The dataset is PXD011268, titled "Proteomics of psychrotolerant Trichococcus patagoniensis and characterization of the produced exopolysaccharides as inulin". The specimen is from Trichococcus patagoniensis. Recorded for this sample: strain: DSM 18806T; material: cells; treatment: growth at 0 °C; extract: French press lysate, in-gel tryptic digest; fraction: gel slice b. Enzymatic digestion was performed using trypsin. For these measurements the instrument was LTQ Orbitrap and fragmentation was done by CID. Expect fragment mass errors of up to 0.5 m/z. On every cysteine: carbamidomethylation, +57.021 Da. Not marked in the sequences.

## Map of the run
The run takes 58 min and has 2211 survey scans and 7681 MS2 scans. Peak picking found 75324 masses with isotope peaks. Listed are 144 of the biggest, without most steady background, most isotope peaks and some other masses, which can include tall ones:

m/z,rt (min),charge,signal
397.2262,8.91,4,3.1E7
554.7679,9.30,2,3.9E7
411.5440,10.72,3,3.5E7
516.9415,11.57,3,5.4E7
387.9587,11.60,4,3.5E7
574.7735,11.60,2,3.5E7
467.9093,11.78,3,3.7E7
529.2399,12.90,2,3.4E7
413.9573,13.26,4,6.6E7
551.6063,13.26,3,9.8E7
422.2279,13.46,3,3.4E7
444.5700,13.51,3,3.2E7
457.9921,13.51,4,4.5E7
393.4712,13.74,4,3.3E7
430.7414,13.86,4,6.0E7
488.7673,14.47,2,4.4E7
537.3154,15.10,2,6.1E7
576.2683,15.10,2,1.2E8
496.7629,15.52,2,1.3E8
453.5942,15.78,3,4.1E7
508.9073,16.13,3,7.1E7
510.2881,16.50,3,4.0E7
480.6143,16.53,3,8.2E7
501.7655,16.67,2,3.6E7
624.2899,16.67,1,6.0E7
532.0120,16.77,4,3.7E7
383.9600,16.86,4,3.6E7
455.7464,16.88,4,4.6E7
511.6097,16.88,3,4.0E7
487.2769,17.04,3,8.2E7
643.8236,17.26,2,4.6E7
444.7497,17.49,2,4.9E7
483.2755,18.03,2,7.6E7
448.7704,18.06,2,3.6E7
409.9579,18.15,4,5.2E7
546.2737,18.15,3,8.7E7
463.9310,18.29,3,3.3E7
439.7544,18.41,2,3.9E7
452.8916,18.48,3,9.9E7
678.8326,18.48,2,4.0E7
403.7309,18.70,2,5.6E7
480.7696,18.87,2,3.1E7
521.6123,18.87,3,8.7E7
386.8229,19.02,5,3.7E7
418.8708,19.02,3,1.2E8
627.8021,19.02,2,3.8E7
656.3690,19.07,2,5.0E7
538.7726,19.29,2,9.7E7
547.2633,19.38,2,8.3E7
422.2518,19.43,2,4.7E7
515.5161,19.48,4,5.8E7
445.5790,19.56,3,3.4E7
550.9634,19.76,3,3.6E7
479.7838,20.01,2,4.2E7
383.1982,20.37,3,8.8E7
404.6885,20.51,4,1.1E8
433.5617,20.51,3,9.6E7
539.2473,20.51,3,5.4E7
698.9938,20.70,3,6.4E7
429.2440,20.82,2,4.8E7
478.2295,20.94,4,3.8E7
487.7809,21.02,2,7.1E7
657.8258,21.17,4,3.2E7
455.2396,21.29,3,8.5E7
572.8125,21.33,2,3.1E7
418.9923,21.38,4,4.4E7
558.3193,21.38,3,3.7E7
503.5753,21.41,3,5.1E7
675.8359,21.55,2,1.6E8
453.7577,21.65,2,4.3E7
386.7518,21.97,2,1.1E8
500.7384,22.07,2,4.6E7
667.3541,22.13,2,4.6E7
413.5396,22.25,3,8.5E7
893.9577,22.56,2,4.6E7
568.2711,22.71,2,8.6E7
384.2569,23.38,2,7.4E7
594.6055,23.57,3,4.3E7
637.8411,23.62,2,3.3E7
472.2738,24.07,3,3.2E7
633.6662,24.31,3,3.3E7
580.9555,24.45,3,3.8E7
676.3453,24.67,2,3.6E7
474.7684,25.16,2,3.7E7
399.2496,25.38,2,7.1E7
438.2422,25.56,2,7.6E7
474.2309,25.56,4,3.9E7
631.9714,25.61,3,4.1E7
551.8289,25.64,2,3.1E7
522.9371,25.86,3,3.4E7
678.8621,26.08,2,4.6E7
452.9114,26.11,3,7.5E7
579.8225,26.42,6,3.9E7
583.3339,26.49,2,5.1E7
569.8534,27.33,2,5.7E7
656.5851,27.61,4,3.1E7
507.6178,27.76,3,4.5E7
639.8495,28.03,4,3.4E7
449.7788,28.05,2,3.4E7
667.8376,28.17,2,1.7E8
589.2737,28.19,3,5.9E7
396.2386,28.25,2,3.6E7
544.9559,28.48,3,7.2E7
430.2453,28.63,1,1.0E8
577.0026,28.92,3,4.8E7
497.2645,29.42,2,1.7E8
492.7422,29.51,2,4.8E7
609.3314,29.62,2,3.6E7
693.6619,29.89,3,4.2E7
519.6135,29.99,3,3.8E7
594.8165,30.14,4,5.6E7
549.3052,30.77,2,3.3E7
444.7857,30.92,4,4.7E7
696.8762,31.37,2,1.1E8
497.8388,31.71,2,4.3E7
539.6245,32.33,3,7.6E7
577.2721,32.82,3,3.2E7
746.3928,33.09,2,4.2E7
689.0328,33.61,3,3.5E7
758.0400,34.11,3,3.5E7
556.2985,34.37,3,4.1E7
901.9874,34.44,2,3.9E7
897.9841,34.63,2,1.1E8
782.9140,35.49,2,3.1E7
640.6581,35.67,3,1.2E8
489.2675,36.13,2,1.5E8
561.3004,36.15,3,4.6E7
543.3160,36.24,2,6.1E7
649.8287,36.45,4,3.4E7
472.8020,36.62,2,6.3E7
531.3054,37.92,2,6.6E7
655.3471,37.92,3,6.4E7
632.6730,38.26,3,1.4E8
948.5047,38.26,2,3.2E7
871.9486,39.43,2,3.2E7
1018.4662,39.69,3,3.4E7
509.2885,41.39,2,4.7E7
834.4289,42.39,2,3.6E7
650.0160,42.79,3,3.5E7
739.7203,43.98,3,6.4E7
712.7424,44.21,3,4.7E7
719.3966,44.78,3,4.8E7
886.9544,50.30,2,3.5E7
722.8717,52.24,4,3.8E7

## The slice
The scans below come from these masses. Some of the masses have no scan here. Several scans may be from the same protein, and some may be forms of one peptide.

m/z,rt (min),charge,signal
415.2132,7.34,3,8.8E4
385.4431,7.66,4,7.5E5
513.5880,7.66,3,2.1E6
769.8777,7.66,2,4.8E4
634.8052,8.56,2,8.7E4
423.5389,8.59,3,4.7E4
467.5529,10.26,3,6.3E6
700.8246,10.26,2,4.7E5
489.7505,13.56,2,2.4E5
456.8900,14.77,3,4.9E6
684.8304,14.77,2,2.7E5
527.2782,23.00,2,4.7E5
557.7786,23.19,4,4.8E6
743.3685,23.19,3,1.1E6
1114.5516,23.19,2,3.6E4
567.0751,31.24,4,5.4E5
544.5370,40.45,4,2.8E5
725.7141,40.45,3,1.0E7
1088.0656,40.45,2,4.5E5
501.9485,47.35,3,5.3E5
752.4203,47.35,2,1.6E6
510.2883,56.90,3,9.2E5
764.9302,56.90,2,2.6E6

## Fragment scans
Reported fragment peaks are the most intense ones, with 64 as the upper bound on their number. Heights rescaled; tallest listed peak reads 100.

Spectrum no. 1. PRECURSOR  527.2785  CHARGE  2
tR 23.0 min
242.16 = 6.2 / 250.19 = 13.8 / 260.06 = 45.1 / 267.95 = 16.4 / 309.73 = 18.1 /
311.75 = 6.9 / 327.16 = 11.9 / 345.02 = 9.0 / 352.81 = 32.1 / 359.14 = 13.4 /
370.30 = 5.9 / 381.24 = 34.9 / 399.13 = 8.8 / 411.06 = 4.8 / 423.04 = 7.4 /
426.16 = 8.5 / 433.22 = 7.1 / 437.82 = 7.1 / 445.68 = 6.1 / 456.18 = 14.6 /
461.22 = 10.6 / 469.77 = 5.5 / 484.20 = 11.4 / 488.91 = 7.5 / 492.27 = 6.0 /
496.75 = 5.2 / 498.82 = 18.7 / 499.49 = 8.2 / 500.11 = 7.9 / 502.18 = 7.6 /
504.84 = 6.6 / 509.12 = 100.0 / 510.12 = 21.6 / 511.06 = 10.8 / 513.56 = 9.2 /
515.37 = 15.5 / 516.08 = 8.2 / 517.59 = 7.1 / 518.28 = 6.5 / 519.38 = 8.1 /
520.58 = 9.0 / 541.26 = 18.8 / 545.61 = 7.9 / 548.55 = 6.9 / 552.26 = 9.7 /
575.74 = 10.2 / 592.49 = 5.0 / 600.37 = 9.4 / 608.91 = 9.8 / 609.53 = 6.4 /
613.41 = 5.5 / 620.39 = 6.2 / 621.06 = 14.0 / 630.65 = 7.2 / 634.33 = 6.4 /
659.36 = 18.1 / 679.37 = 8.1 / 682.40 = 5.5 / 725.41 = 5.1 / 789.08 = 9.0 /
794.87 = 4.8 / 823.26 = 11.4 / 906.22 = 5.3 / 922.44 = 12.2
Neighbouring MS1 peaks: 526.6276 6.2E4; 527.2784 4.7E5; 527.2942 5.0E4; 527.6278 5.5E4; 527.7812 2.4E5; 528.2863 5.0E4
Call: no peptide assigned

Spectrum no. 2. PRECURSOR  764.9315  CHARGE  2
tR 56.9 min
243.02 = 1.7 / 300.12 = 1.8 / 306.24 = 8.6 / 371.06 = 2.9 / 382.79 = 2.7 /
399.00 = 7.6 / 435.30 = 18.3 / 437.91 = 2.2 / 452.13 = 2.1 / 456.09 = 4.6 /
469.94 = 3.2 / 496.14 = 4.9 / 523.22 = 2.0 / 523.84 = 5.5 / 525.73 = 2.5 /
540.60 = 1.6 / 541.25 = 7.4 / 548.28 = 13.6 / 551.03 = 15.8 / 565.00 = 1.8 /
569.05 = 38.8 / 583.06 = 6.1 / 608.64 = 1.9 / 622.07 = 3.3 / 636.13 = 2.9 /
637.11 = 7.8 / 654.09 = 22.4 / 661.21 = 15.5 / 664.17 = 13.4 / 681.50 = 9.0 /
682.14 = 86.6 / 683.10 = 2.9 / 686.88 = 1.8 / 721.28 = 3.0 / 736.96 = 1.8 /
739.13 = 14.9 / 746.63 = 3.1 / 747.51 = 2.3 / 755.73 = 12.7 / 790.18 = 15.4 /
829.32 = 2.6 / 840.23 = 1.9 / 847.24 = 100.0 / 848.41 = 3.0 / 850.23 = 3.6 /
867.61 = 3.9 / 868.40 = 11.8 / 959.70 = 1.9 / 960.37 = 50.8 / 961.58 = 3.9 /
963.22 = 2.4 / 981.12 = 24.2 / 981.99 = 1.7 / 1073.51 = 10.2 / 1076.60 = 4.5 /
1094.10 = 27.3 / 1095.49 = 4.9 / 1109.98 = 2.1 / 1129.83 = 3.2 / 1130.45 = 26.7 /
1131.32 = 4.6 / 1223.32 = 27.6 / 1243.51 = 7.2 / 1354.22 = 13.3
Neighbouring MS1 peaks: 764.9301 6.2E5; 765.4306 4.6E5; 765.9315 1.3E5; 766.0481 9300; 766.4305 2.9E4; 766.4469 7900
Call: VGELGLIGEIIEMR
Estimated confidence: 99%
From: V-type ATP synthase alpha chain (atpA, A0A2T5IRF4)
Ion assignments:
y2+: 306.24
a4+: 371.06
b4+: 399.00
y3+: 435.30
b5-H2O+: 437.91
b5+: 456.09
a6+: 541.25
y4+: 548.28
b6-H2O+: 551.03
b6+: 569.05
y5+: 661.21
b7-H2O+: 664.17
b7+: 682.14
b7+ iso1: 683.10
b8-H2O+: 721.28
b8+: 739.13
precursor-H2O++: 755.73
y6+: 790.18
y7-H2O+: 829.32
y7+: 847.24
y7+ iso1: 848.41
b9-H2O+: 850.23
b9+: 868.40
y8+: 960.37
y9+: 1073.51
b11-H2O+: 1076.60
y10+: 1130.45
y10+ iso1: 1131.32
b12+: 1223.32
y11+: 1243.51

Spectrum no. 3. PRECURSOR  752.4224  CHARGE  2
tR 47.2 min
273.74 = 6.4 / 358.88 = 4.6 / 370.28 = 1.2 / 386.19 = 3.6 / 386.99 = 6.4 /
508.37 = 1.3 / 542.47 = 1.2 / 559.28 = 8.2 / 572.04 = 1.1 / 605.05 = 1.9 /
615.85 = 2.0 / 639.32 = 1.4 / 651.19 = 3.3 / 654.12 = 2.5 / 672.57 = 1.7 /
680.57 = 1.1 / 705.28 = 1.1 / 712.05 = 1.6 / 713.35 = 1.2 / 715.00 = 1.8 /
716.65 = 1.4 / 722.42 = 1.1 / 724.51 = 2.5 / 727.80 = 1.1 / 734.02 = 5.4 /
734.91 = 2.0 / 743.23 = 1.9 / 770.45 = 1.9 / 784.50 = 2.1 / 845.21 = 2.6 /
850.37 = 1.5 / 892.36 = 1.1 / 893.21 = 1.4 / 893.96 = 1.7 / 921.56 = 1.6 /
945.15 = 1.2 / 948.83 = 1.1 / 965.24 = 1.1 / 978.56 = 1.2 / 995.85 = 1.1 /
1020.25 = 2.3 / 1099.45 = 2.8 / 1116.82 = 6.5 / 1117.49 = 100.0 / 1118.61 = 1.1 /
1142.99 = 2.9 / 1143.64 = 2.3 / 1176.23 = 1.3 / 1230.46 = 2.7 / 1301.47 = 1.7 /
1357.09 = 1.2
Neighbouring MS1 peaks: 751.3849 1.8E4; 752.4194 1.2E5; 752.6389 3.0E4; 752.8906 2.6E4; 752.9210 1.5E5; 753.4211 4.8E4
Call: AMAIPVADNLFTLK
Estimated confidence: 99%
From: Septation ring formation regulator EzrA (ezrA, A0A2T5IR57)
Ion assignments:
b3+: 273.74
a4+: 358.88
b4+: 386.99
y10++: 559.28
y12++: 651.19
b7+: 654.12
y9+: 1020.25
y10-H2O+: 1099.45
y10+: 1117.49
y10+ iso1: 1118.61
y11+: 1230.46

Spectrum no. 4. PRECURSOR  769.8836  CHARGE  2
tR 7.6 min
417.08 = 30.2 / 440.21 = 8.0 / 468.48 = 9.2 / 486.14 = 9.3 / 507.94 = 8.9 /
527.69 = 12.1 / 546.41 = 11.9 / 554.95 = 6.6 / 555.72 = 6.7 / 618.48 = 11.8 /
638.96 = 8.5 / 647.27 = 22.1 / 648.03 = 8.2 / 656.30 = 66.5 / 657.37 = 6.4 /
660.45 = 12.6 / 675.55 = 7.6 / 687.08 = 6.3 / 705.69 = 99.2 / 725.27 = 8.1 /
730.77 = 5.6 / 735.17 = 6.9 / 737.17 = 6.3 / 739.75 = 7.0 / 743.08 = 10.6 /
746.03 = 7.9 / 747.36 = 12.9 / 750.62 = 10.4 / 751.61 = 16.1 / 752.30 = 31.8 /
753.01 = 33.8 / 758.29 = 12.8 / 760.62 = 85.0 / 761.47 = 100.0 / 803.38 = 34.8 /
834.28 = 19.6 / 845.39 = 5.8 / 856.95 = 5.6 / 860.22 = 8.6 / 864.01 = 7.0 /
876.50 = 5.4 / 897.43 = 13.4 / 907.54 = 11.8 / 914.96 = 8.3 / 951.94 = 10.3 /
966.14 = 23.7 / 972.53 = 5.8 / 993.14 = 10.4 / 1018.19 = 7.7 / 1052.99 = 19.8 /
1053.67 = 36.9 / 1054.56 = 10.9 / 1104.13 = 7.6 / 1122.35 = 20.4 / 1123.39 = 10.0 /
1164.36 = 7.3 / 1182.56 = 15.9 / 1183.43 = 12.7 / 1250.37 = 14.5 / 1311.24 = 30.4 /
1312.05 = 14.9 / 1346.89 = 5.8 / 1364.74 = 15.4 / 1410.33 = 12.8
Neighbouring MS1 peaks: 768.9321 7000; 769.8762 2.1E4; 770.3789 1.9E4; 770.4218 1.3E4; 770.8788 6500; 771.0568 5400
Call: KVEESYQEEKNR
Estimated confidence: 99%
From: Septation ring formation regulator EzrA (ezrA, A0A2T5IR57)
Ion assignments:
y3+: 417.08
b4+: 486.14
y4+: 546.41
b5-H2O+: 554.95
y10++: 656.30
y11++: 705.69
precursor-H2O++: 760.62
y6+: 803.38
y7+: 966.14
b8+: 993.14
y8+: 1053.67
y8+ iso1: 1054.56
b9+: 1122.35
b9+ iso1: 1123.39
y9-H2O+: 1164.36
y9+: 1182.56
y9+ iso1: 1183.43
b10+: 1250.37
y10+: 1311.24
y10+ iso1: 1312.05
b11+: 1364.74
y11+: 1410.33

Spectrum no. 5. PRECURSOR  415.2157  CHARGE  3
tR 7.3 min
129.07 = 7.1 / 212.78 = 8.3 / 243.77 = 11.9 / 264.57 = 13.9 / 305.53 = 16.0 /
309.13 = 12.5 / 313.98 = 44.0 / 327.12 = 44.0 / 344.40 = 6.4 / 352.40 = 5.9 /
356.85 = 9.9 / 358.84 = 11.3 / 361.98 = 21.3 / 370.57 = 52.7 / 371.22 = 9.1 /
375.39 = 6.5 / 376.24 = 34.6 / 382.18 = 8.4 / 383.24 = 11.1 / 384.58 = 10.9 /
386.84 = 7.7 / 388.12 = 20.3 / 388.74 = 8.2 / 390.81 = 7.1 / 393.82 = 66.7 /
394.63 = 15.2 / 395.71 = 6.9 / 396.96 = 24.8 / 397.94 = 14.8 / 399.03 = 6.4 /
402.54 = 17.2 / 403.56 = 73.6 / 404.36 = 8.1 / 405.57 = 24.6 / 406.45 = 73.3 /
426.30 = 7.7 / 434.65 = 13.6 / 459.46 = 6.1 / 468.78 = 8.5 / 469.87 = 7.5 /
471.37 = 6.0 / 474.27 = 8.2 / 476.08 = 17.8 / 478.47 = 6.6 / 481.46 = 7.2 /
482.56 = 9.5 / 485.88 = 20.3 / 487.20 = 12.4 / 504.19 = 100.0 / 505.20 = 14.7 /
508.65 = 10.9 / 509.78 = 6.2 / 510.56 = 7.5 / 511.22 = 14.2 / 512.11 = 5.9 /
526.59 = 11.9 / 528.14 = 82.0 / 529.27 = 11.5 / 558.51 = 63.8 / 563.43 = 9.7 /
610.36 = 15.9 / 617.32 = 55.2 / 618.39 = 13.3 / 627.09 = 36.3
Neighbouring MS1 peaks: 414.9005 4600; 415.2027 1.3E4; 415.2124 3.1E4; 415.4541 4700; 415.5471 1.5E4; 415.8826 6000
Call: KM[Oxidation]DHVLQSNR
Estimated confidence: 99%
From: Septation ring formation regulator EzrA (ezrA, A0A2T5IR57)
Ion assignments:
b4++: 264.57
y5++: 309.13
b5++: 313.98
y6++: 358.84
b6++: 370.57
y3+: 376.24
b7++: 434.65
y4-NH3+: 487.20
y4+: 504.19
y4+ iso1: 505.20
b4+: 528.14
b4+ iso1: 529.27
y9++: 558.51
y5+: 617.32
y5+ iso1: 618.39
b5+: 627.09

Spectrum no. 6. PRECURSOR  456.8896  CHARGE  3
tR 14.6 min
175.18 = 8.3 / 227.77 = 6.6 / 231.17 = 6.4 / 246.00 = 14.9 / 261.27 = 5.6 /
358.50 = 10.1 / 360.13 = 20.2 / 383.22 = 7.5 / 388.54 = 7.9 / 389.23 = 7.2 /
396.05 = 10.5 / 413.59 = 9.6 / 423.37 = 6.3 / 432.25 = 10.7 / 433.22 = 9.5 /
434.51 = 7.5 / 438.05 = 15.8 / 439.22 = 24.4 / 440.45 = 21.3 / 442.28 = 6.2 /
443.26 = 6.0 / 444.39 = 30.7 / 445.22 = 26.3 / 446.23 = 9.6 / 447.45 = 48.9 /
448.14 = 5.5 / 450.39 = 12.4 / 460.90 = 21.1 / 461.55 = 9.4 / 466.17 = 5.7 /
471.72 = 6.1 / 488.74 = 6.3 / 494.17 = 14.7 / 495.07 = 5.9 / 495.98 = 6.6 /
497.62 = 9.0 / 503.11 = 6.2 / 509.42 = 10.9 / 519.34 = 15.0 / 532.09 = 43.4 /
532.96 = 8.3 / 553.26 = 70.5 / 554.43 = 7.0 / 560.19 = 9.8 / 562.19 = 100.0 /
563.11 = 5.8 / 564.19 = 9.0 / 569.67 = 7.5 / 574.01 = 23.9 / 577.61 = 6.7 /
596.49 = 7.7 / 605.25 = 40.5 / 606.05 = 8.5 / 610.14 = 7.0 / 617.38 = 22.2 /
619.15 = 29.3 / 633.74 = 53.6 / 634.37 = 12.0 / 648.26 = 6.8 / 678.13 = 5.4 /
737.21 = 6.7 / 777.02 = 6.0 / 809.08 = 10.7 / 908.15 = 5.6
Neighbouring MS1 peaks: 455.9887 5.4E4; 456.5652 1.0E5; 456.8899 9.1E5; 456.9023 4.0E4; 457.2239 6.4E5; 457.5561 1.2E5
Call: MNPHTPMVTGQR
Estimated confidence: 99%
From: V-type ATP synthase alpha chain (atpA, A0A2T5IRF4)
Ion assignments:
y1+: 175.18
b2+: 246.00
y3+: 360.13
b7-H2O++: 396.05
y4+: 460.90
y5+: 560.19
y10++: 562.19
y11++: 619.15
b6+: 678.13
b7+: 809.08
b8+: 908.15

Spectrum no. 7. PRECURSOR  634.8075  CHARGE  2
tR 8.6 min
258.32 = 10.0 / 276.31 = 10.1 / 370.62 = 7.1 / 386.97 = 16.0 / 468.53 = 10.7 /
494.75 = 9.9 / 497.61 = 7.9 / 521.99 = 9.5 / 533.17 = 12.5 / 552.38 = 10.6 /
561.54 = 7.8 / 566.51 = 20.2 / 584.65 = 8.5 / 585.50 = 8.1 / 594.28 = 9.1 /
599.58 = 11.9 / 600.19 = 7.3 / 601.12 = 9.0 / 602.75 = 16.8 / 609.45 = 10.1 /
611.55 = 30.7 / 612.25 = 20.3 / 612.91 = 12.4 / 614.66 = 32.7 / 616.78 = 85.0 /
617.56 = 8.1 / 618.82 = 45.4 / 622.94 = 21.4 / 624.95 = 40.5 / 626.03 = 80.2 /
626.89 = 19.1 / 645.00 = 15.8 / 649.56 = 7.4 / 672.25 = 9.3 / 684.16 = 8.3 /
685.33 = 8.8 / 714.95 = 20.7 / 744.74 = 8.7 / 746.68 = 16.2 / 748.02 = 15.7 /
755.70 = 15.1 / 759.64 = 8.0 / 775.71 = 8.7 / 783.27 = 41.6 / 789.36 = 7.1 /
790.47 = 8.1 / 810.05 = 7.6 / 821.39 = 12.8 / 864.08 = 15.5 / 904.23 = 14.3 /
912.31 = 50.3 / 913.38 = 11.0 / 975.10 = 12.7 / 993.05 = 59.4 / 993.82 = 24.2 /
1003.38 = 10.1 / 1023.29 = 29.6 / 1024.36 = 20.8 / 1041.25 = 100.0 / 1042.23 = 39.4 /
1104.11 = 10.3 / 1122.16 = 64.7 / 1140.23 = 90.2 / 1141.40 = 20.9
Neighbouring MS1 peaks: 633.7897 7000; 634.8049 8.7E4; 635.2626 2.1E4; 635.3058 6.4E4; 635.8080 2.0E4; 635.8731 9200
Against scan 4, this peptide measures about 270.15 Da lighter. The peaks in common include that scan's b8+ and b9+. Shifted by that mass: that scan's y6+ to 533.17 (y4+ here), y8+ to 783.27 (y6+ here), y9+ to 912.31 (y7+ here), y10+ to 1041.25 (y8+ here), y11+ to 1140.23 (y9+ here).
Call: KVEESYQEEK
Estimated confidence: 99%
From: Septation ring formation regulator EzrA (ezrA, A0A2T5IR57)
Ion assignments:
y3-H2O+: 386.97
y4+: 533.17
precursor-H2O++: 626.03
y6+: 783.27
b7+: 864.08
y7+: 912.31
y7+ iso1: 913.38
b8+: 993.05
y8-H2O+: 1023.29
y8-H2O+ iso1: 1024.36
y8+: 1041.25
y8+ iso1: 1042.23
b9+: 1122.16
y9+: 1140.23
y9+ iso1: 1141.40

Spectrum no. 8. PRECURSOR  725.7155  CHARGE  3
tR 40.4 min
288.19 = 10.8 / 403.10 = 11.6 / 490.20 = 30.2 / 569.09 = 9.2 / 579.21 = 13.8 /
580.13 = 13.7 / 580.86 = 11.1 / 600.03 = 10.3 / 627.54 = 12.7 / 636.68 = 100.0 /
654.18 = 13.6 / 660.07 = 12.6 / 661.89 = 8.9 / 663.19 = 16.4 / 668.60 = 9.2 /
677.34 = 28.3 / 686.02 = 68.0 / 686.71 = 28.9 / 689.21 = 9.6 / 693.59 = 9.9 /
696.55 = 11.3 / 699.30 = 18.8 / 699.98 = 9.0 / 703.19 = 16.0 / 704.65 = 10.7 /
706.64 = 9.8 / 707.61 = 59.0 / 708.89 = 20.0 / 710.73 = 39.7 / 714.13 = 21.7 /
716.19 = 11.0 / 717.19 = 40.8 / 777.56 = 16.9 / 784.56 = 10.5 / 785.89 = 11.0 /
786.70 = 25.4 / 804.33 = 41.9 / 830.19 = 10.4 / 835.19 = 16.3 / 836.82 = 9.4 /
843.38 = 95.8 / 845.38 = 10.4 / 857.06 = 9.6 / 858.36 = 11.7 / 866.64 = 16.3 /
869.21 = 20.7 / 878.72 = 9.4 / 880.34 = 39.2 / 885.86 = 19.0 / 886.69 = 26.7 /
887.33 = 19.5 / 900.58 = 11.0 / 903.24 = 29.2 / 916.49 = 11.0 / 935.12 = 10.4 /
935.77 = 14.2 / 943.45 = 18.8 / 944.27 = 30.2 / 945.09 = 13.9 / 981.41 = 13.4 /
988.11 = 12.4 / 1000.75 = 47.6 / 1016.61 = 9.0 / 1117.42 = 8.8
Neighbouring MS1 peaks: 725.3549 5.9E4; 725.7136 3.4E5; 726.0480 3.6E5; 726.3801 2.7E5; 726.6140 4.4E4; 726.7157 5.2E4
Call: LSEIDKEQSELVSNLSDLR
Estimated confidence: 99%
From: Septation ring formation regulator EzrA (ezrA, A0A2T5IR57)
Ion assignments:
y2+: 288.19
y3+: 403.10
y4+: 490.20
b11++: 636.68
b12++ or b6+: 686.02
y6-H2O+: 699.30
y6+: 717.19
y7+: 804.33
b15++: 843.38
y8+: 903.24
b8+: 943.45
b17++: 944.27
y17++: 988.11
b18++: 1000.75
y9+: 1016.61

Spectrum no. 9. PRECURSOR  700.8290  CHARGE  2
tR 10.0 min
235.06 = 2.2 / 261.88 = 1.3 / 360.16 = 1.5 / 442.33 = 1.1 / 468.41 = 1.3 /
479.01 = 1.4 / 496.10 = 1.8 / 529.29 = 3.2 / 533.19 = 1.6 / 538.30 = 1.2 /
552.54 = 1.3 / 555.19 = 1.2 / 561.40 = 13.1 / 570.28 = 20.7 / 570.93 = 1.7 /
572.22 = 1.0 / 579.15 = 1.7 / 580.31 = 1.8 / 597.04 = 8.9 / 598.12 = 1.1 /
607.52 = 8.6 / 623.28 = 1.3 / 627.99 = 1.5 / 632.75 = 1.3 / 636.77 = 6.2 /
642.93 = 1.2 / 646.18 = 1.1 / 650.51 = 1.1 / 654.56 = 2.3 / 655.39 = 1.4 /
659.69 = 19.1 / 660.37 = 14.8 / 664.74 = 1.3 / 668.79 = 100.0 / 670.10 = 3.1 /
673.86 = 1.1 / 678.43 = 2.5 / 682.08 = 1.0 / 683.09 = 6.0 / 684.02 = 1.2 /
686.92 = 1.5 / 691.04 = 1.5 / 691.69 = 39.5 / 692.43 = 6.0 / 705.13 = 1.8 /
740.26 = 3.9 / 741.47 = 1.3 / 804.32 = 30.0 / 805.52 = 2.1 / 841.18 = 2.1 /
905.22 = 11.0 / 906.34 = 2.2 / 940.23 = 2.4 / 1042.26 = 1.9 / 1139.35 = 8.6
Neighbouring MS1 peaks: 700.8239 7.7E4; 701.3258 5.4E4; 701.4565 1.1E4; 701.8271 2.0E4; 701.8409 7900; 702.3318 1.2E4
Call: M[Oxidation]NPHTPM[Oxidation]VTGQR
Estimated confidence: 99%
From: V-type ATP synthase alpha chain (atpA, A0A2T5IRF4)
Ion assignments:
y10++: 570.28
b5+: 597.04
b5+ iso1: 598.12
precursor-H2O++: 691.69
y7+: 804.32
b7+: 841.18
y8+: 905.22
y8+ iso1: 906.34
b8+: 940.23
y10+: 1139.35

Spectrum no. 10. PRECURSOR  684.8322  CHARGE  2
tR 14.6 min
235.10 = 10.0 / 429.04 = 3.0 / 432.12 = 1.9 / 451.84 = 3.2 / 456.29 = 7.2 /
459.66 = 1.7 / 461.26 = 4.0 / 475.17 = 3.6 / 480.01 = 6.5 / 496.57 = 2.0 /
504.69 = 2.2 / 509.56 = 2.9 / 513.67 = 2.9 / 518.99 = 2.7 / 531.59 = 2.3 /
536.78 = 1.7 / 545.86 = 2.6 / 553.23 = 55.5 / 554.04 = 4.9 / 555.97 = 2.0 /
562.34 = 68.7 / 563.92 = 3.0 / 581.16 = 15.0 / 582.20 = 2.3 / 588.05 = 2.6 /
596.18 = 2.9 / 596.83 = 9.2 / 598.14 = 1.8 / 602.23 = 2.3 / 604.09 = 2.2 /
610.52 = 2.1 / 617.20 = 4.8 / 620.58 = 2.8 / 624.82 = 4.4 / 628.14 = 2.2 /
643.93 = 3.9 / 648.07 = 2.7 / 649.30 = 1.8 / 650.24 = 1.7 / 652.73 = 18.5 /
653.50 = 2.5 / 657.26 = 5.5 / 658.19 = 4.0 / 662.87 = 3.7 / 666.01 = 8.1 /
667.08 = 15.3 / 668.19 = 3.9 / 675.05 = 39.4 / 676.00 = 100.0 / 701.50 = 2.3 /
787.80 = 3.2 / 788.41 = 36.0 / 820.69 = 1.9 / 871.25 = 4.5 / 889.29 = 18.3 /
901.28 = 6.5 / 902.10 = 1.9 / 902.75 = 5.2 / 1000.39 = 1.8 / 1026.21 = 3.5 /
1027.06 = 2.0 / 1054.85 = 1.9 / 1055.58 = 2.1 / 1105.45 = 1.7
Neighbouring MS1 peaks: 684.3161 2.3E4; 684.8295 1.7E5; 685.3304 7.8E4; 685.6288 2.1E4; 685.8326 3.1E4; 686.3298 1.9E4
Call: MNPHTPMVTGQR
Estimated confidence: 95%
From: V-type ATP synthase alpha chain (atpA, A0A2T5IRF4)
Ion assignments:
y4+: 461.26
b4+: 480.01
y9++: 513.67
a5+ or y10-H2O++: 553.23
y10++: 562.34
b5+: 581.16
b5+ iso1: 582.20
precursor-H2O++: 676.00
y7+: 788.41
y8+: 889.29

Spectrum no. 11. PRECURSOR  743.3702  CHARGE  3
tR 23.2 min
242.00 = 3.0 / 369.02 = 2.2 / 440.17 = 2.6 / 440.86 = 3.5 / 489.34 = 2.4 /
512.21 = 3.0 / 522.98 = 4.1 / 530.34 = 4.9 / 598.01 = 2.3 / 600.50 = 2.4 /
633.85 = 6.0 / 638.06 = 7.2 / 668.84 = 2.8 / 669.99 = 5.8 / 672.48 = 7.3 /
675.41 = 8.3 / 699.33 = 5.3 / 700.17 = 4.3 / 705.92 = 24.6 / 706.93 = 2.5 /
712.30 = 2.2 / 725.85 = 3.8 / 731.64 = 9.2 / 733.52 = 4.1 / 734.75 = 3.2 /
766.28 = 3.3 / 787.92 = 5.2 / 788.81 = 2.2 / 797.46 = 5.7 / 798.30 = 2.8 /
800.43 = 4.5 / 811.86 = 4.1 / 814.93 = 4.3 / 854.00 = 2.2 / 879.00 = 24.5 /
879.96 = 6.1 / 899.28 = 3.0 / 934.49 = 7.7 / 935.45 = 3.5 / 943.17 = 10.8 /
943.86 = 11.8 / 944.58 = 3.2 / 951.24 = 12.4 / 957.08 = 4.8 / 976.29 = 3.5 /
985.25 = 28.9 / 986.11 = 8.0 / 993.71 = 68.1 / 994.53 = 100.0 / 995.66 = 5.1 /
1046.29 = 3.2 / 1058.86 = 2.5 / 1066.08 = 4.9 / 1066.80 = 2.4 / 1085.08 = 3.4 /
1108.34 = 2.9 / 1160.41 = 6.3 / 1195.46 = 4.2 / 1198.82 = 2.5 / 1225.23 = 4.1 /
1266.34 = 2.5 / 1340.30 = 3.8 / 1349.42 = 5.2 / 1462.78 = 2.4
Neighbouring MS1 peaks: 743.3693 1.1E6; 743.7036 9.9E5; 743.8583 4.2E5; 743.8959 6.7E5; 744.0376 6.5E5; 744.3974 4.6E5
Call: IKTEYEEQVNDLKDGYQR
Estimated confidence: 99%
From: Septation ring formation regulator EzrA (ezrA, A0A2T5IR57)
Ion assignments:
b2+: 242.00
y4+: 522.98
y5+: 638.06
b11++: 675.41
y17+++: 705.92
b12++: 731.64
y6+: 766.28
y13++: 797.46
y14++: 879.00
y15++: 943.86
y8-H2O+: 976.29
y16-NH3++ or y16-H2O++: 985.25
y16++: 993.71
y8+: 994.53
y8+ iso1: 995.66
y9+: 1108.34
b11+: 1349.42

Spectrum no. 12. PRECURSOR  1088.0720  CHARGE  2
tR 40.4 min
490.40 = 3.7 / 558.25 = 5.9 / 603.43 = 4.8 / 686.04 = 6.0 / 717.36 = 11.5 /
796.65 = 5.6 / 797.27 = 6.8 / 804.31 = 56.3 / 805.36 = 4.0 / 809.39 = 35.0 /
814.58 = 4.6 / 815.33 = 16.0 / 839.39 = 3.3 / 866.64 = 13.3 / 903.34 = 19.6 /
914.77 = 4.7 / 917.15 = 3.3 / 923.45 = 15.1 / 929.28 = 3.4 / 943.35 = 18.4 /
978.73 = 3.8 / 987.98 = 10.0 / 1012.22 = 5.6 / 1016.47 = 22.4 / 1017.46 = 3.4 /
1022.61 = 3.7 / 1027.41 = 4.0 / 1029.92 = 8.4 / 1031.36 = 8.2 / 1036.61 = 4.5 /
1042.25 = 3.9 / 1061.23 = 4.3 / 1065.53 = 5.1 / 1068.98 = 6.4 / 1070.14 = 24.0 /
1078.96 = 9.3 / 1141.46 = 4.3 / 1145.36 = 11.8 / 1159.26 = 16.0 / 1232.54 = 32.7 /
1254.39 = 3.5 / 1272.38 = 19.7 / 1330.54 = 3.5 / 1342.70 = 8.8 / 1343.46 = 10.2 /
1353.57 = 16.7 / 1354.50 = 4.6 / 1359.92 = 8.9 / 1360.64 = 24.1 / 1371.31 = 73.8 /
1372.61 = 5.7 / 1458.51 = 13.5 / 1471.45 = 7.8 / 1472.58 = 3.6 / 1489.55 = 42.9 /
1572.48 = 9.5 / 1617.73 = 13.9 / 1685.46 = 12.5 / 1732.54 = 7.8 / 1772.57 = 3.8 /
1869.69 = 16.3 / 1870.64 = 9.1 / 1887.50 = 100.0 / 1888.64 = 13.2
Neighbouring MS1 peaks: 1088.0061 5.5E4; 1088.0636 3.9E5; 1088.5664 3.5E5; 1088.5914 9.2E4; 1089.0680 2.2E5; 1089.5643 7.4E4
Same neutral mass as scan 8, in a different charge state and at about the same time. Recurring here: scan 8's b8+, y6+, y7+, y8+, y9+ and y17++.
Call: LSEIDKEQSELVSNLSDLR
Estimated confidence: 99%
From: Septation ring formation regulator EzrA (ezrA, A0A2T5IR57)
Ion assignments:
b5+: 558.25
y5+: 603.43
y6+: 717.36
b7-H2O+: 797.27
y7+: 804.31
y7+ iso1: 805.36
y14++: 809.39
b7+: 815.33
y8+: 903.34
y16++: 923.45
b8+: 943.35
y17++: 987.98
b9-H2O+: 1012.22
y9+: 1016.47
y9+ iso1: 1017.46
y18++: 1031.36
precursor-H2O++: 1078.96
b10-H2O+: 1141.46
y10+: 1145.36
b10+: 1159.26
y11+: 1232.54
b11-H2O+: 1254.39
b11+: 1272.38
y12-H2O+: 1342.70
y12-NH3+ or a12+: 1343.46
b12-H2O+: 1353.57
y12+: 1360.64
b12+: 1371.31
b13+: 1458.51
y13-H2O+: 1471.45
y13+: 1489.55
b14+: 1572.48
y14+: 1617.73
y15+: 1732.54
b16+: 1772.57
b17-H2O+: 1869.69
b17-H2O+ iso1: 1870.64
b17+: 1887.50
b17+ iso1: 1888.64

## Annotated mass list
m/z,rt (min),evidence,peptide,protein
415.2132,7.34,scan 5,KM[Oxidation]DHVLQSNR,ezrA
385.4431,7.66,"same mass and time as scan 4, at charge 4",KVEESYQEEKNR,ezrA
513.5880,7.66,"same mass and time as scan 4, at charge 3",KVEESYQEEKNR,ezrA
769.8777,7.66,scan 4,KVEESYQEEKNR,ezrA
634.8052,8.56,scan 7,KVEESYQEEK,ezrA
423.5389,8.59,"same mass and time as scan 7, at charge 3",KVEESYQEEK,ezrA
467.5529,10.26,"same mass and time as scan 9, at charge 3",M[Oxidation]NPHTPM[Oxidation]VTGQR,atpA
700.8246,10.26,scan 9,M[Oxidation]NPHTPM[Oxidation]VTGQR,atpA
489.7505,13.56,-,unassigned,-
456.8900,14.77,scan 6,MNPHTPMVTGQR,atpA
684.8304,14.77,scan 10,MNPHTPMVTGQR,atpA
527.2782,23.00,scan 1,unassigned,-
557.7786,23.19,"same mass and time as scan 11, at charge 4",IKTEYEEQVNDLKDGYQR,ezrA
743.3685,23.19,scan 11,IKTEYEEQVNDLKDGYQR,ezrA
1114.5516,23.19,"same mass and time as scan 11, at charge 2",IKTEYEEQVNDLKDGYQR,ezrA
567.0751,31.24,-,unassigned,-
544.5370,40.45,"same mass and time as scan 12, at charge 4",LSEIDKEQSELVSNLSDLR,ezrA
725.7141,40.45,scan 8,LSEIDKEQSELVSNLSDLR,ezrA
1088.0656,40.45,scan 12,LSEIDKEQSELVSNLSDLR,ezrA
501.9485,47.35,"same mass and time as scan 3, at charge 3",AMAIPVADNLFTLK,ezrA
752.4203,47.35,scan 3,AMAIPVADNLFTLK,ezrA
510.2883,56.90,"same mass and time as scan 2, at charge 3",VGELGLIGEIIEMR,atpA
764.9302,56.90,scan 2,VGELGLIGEIIEMR,atpA

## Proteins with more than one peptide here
- Scans 2, 6, 9 and 10: 2 peptides of V-type ATP synthase alpha chain (atpA, A0A2T5IRF4). These scans cover residues 30-43 and 203-214 of its 594 residues.
- Scans 3, 4, 5, 7, 8, 11 and 12: 6 peptides of Septation ring formation regulator EzrA (ezrA, A0A2T5IR57). These scans cover residues 42-55, 225-242, 319-328, 393-411 and 558-569 of its 572 residues.